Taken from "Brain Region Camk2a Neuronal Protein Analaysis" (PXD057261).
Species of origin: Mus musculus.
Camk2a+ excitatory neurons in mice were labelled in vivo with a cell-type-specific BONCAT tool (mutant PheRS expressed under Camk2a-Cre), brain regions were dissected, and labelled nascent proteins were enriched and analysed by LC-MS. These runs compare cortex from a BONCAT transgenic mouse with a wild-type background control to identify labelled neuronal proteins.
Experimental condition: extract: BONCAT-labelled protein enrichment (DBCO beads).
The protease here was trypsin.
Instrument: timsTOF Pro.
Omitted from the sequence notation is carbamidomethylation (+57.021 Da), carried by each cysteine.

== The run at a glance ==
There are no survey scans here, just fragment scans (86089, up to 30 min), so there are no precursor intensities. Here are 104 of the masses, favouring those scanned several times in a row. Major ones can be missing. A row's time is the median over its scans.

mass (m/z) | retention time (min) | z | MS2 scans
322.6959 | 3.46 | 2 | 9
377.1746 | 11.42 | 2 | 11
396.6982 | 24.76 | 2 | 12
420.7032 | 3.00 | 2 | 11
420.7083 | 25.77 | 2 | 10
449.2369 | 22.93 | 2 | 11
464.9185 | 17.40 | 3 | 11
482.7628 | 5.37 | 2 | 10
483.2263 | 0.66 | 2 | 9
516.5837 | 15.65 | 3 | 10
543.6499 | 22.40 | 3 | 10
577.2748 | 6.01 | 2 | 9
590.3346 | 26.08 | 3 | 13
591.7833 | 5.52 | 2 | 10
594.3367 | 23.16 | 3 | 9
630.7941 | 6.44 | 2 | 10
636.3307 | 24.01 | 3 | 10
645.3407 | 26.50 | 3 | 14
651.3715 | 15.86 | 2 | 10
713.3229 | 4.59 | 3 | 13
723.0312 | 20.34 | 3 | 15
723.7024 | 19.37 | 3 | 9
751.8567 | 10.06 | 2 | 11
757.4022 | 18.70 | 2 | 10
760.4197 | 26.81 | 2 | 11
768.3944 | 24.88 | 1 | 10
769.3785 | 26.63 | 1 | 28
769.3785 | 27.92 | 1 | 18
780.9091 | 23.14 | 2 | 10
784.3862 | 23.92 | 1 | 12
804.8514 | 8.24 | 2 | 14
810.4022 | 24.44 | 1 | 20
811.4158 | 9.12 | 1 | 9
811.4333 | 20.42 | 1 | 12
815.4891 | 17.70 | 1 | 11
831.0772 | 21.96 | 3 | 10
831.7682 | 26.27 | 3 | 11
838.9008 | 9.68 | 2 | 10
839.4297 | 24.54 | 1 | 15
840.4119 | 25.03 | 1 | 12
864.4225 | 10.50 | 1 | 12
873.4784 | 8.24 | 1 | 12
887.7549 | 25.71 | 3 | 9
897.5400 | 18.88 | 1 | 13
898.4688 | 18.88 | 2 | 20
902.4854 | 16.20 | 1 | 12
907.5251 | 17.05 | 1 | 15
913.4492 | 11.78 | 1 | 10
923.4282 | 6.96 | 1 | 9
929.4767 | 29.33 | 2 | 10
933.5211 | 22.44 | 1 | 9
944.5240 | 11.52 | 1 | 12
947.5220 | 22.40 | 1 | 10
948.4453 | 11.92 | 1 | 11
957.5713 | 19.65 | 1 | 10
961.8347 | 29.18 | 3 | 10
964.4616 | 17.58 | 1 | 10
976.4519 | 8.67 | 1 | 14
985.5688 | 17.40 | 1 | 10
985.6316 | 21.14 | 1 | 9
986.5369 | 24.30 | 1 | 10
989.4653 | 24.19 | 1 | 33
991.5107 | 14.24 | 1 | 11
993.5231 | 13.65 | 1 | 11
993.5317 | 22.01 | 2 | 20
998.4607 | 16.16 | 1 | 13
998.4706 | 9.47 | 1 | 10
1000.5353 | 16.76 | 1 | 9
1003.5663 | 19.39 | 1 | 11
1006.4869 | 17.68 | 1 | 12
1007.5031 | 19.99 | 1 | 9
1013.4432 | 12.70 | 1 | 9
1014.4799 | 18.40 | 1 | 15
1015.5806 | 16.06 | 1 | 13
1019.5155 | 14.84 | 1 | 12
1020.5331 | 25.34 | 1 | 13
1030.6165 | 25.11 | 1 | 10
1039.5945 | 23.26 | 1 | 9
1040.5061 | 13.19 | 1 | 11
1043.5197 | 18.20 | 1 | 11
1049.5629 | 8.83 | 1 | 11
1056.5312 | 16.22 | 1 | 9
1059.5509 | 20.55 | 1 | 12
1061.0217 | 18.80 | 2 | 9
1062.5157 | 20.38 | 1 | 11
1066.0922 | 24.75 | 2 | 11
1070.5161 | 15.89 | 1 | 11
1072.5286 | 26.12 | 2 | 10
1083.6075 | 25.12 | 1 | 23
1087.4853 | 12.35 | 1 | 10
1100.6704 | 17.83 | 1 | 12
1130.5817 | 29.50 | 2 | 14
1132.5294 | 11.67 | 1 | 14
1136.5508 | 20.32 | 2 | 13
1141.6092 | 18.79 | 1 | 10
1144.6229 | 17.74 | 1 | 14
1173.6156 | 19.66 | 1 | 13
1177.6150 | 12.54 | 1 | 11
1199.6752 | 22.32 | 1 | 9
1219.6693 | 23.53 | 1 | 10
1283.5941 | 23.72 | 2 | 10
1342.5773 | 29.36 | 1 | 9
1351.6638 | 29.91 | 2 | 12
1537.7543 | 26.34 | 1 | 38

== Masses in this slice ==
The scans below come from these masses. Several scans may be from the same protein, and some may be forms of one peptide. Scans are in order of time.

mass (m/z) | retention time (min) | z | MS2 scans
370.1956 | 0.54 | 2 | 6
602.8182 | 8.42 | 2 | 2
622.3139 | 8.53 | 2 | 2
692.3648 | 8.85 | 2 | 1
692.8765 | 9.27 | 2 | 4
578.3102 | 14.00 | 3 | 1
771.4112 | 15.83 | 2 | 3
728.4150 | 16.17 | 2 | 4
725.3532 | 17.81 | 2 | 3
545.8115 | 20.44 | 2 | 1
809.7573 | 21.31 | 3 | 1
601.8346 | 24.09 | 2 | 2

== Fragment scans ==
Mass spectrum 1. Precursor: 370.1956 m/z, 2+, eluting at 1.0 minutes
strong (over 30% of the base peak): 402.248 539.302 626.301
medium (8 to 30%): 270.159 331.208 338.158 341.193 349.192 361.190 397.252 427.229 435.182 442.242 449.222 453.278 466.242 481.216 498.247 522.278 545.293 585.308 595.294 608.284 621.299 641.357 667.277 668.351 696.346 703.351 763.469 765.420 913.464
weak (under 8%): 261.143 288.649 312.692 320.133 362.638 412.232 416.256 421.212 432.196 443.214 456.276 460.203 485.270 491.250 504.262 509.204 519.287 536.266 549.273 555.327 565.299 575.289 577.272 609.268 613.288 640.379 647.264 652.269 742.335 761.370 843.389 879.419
Proposed sequence: AEHAGVR (fairly high)
From: Pleckstrin homology domain-containing family A member 6 (Plekha6, Q7TQG1)
Ions assigned:
y4	402.248
y5	539.302
y3	331.208
p-18^2+	361.190
y5-17	522.278
y6	668.351
y5^2+	270.159
b3-18	320.133

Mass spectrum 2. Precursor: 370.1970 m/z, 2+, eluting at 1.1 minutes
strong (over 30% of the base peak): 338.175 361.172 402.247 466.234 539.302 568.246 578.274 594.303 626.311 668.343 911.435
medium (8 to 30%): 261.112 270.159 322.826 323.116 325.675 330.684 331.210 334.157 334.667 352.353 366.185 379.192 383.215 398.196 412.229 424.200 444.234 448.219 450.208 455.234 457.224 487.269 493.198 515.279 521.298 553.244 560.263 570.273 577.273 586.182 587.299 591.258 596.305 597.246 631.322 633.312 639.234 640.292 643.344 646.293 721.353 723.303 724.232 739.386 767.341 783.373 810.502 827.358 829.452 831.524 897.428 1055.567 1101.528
The same precursor as scan 1 and at about the same time. The peaks in common include scan 1's y3, y4, y5, y5^2+ and y6.
Proposed sequence: AEHAGVR (fairly high)
From: Pleckstrin homology domain-containing family A member 6 (Plekha6, Q7TQG1)
Ions assigned:
y4	402.247
y5	539.302
y6	668.343
y3	331.210
y6-18^2+	325.675
y5^2+	270.159
p	739.386

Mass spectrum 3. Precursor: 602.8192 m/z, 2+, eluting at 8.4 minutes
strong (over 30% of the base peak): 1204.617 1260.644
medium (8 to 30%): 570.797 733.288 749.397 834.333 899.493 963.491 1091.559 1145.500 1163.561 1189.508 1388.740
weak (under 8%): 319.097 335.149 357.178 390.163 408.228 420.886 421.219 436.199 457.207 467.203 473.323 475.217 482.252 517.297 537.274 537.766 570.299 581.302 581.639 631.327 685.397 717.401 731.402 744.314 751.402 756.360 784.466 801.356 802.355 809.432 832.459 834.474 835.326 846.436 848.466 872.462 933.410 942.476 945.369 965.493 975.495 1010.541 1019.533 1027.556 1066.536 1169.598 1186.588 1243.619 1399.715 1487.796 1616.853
Proposed sequence: IQDVM(ox)EGLRK (fairly high)
From: Pleckstrin homology domain-containing family A member 6 (Plekha6, Q7TQG1)
Ions assigned:
y8	963.491
y9	1091.559
y8-64	899.493
y6	749.397
y7	848.466
y6-64	685.397
y9-17^2+	537.766
y9-64	1027.556
b3	357.178
y9-18^2+	537.274
y7-64	784.466
y8^2+	482.252
y4	473.323

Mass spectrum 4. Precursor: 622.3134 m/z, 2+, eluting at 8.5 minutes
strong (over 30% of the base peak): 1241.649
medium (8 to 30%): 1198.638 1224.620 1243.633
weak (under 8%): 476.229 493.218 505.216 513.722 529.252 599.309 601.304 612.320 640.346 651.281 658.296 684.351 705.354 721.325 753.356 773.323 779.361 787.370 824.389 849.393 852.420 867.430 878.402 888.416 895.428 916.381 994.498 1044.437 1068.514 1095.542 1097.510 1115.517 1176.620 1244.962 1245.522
Proposed sequence: KNDVPPEDTTK (low)
From: Fibrous sheath-interacting protein 2 (Fsip2, A2ARZ3), if the peptide is right
Ions assigned:
b8	895.428
y7	787.370
y10	1115.517
b10	1097.510
b8-17	878.402

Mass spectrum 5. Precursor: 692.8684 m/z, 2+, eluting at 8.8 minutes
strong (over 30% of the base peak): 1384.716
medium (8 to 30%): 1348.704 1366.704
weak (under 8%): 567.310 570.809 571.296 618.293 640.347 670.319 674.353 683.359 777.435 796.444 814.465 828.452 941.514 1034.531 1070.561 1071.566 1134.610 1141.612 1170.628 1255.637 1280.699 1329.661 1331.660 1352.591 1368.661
Proposed sequence: KDPSQTSPLGTPR picked at isotope +1 (medium)
From: Pleckstrin homology domain-containing family A member 6 (Plekha6, Q7TQG1), if the peptide is right
Ions assigned:
y12	1255.637
y11^2+	570.809
p-18^2+	683.359
y8	828.452

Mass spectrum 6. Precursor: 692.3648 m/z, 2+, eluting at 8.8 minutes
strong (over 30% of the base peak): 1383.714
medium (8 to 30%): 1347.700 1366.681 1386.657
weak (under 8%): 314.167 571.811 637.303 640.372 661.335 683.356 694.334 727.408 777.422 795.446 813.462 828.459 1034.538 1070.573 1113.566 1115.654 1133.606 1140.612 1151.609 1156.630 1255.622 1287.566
Proposed sequence: KDPSQTSPLGTPR (fairly high)
From: Pleckstrin homology domain-containing family A member 6 (Plekha6, Q7TQG1)
Ions assigned:
p	1383.714
y11	1140.612
y6	640.372
p-18^2+	683.356
y8	828.459
y12	1255.622
y7	727.408

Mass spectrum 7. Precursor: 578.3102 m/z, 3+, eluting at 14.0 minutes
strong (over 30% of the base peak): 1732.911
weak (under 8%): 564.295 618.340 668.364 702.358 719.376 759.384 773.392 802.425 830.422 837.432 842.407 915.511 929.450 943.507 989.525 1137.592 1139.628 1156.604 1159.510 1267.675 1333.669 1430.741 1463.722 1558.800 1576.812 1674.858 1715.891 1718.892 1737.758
Proposed sequence: RIEISCALATEASRR (fairly high)
From: Pleckstrin homology domain-containing family A member 6 (Plekha6, Q7TQG1)
Ions assigned:
p	1732.911
b7	830.422
y14	1576.812
b6	759.384
a7	802.425
b14	1558.800
y7-17	773.392
y6-17	702.358
y13	1463.722
y5	618.340
y6	719.376
b8	943.507
a8	915.511

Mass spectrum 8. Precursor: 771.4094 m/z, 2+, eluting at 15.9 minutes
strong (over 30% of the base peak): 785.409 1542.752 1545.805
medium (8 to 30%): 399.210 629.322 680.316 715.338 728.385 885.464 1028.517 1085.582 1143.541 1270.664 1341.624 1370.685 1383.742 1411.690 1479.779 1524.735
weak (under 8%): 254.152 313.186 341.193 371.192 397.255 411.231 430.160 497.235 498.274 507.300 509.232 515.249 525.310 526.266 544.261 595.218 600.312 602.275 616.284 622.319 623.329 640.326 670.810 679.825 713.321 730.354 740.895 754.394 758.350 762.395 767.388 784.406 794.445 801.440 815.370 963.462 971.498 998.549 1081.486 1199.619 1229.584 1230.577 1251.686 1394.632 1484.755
Proposed sequence: GTIANSLTCVQLHK (high)
From: Disco interacting protein 2 homolog C (Dip2c, E9PWR4)
Ions assigned:
y7	885.464
y11	1270.664
y9	1085.582
y12	1383.742
y8	998.549
y6	784.406
y4	525.310
y10	1199.619
y10^2+	600.312
b6-18	526.266
p-18^2+	762.395
y6-17	767.388
y4-18	507.300
b7-17	640.326
y3	397.255
b3-18	254.152

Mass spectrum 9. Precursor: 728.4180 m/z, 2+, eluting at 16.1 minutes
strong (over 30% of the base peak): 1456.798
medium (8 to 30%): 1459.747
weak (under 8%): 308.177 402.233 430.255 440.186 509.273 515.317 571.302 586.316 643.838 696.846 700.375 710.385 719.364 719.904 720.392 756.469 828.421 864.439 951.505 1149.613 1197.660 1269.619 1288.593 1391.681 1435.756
Proposed sequence: KESLQNQLINIR (fairly high)
From: Pleckstrin homology domain-containing family A member 6 (Plekha6, Q7TQG1)
Ions assigned:
p-17^2+	719.904
b6	700.375
b5	586.316
y6	756.469
b7	828.421

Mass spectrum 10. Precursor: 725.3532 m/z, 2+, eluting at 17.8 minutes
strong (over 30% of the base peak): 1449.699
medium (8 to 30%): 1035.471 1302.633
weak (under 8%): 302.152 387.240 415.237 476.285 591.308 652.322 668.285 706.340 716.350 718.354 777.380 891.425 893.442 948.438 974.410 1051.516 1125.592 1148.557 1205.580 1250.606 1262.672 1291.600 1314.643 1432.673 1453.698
Proposed sequence: FPGLSGNADDTLSR (high)
From: Prickle-like protein 1 (Prickle1, Q3U5C7)
Ions assigned:
p	1449.699
y13	1302.633
y10	1035.471
y9	948.438
y12	1205.580
y6	706.340
y4	476.285
a4	387.240
b4	415.237
y7	777.380
y8	891.425
p-18^2+	716.350
b3	302.152
y5	591.308
b10	974.410
y11	1148.557

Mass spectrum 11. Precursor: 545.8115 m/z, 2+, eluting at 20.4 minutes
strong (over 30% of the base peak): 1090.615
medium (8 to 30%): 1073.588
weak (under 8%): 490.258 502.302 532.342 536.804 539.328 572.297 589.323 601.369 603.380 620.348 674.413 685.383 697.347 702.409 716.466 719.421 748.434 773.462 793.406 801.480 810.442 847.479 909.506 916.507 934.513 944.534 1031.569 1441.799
Proposed sequence: RWFVLVDR (high)
From: Pleckstrin homology domain-containing family A member 6 (Plekha6, Q7TQG1)
Ions assigned:
p	1090.615
b7	916.507
y7	934.513
y6	748.434
b5	702.409
b6	801.480
b4	589.323
y5	601.369
y4	502.302
a5	674.413
b4-17	572.297
p-18^2+	536.804
b5-17	685.383
b3	490.258

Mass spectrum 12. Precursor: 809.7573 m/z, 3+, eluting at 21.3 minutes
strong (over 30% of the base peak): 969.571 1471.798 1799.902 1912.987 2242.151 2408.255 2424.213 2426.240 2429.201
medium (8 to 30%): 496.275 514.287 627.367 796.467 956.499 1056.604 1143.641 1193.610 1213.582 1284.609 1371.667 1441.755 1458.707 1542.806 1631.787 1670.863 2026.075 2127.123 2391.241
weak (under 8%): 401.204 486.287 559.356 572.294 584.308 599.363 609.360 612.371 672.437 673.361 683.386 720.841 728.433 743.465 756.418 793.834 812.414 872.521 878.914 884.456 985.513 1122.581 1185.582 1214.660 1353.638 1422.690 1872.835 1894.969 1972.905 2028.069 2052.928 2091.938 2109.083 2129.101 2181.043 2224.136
Proposed sequence: GLRQEVICPCASSPEALTVAIR (high)
From: Disco interacting protein 2 homolog C (Dip2c, E9PWR4)
Ions assigned:
y9	969.571
b8	956.499
b7	796.467
y10	1056.604
y15	1631.787
b13	1458.707
b11	1284.609
b12	1371.667
y11	1143.641
b10	1213.582
b6	683.386
a10	1185.582
b12-18	1353.638
y7	743.465
b13-18^2+	720.841
b5	584.308
y8	872.521
y5	559.356
y6	672.437
y12	1214.660
Probably mixed in: ALDTLLEQTPKEDDEQQVIIK/3 at m/z 809.43, with b4 401.204, b5 514.287, b6 627.367, b7 756.418, b9 985.513, y12 1441.755, y13 1542.806, y14 1670.863, y15 1799.902, y16 1912.987, y17 2026.075, y18 2127.123, y19 2242.151

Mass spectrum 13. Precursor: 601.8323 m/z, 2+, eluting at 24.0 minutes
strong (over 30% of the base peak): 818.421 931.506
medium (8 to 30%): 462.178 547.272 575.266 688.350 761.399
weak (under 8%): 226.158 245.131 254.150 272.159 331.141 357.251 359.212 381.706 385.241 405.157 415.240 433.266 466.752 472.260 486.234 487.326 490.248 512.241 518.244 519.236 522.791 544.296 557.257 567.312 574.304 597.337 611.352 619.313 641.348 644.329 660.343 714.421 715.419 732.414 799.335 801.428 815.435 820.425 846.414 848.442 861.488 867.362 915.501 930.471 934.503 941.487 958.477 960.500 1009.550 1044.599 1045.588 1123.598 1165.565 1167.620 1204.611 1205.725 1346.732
Proposed sequence: ASLLGCPFLPK (high)
From: Prickle-like protein 1 (Prickle1, Q3U5C7)
Ions assigned:
y7	818.421
y8	931.506
y6	761.399
int GCPF	462.178
b3	272.159
b3-18	254.150
y9	1044.599
y3	357.251
int CPFL	518.244
int CPF	405.157
b8	846.414
b4	385.241
y9^2+	522.791
b9-18	941.487
int LGC	331.141

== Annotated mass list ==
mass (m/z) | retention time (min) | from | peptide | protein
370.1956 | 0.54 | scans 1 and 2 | AEHAGVR | Plekha6
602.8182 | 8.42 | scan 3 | IQDVM(ox)EGLRK | Plekha6
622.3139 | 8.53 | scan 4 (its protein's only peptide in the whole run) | KNDVPPEDTTK (uncertain) | Fsip2, if the peptide is right (rests on one peptide)
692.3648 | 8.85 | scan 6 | KDPSQTSPLGTPR | Plekha6
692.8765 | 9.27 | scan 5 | KDPSQTSPLGTPR picked at isotope +1 (uncertain) | Plekha6, if the peptide is right
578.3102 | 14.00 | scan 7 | RIEISCALATEASRR | Plekha6
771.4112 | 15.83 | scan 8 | GTIANSLTCVQLHK | Dip2c
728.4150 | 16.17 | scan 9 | KESLQNQLINIR | Plekha6
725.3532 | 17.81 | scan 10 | FPGLSGNADDTLSR | Prickle1
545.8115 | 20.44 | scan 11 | RWFVLVDR | Plekha6
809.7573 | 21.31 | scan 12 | GLRQEVICPCASSPEALTVAIR | Dip2c
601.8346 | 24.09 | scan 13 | ASLLGCPFLPK | Prickle1

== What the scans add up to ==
- Scans 1, 2, 3, 6, 7, 9 and 11: 6 peptides of Pleckstrin homology domain-containing family A member 6 (Plekha6, Q7TQG1). These scans cover residues 80-87, 128-134, 663-674, 729-738, 858-870 and 1116-1130 of its 1173 residues. Scan 5 may belong here too.
- Scans 8 and 12: 2 peptides of Disco interacting protein 2 homolog C (Dip2c, E9PWR4). These scans cover residues 642-663 and 997-1010 of its 1557 residues.
- Scans 10 and 13: 2 peptides of Prickle-like protein 1 (Prickle1, Q3U5C7). These scans cover residues 286-296 and 360-373 of its 832 residues.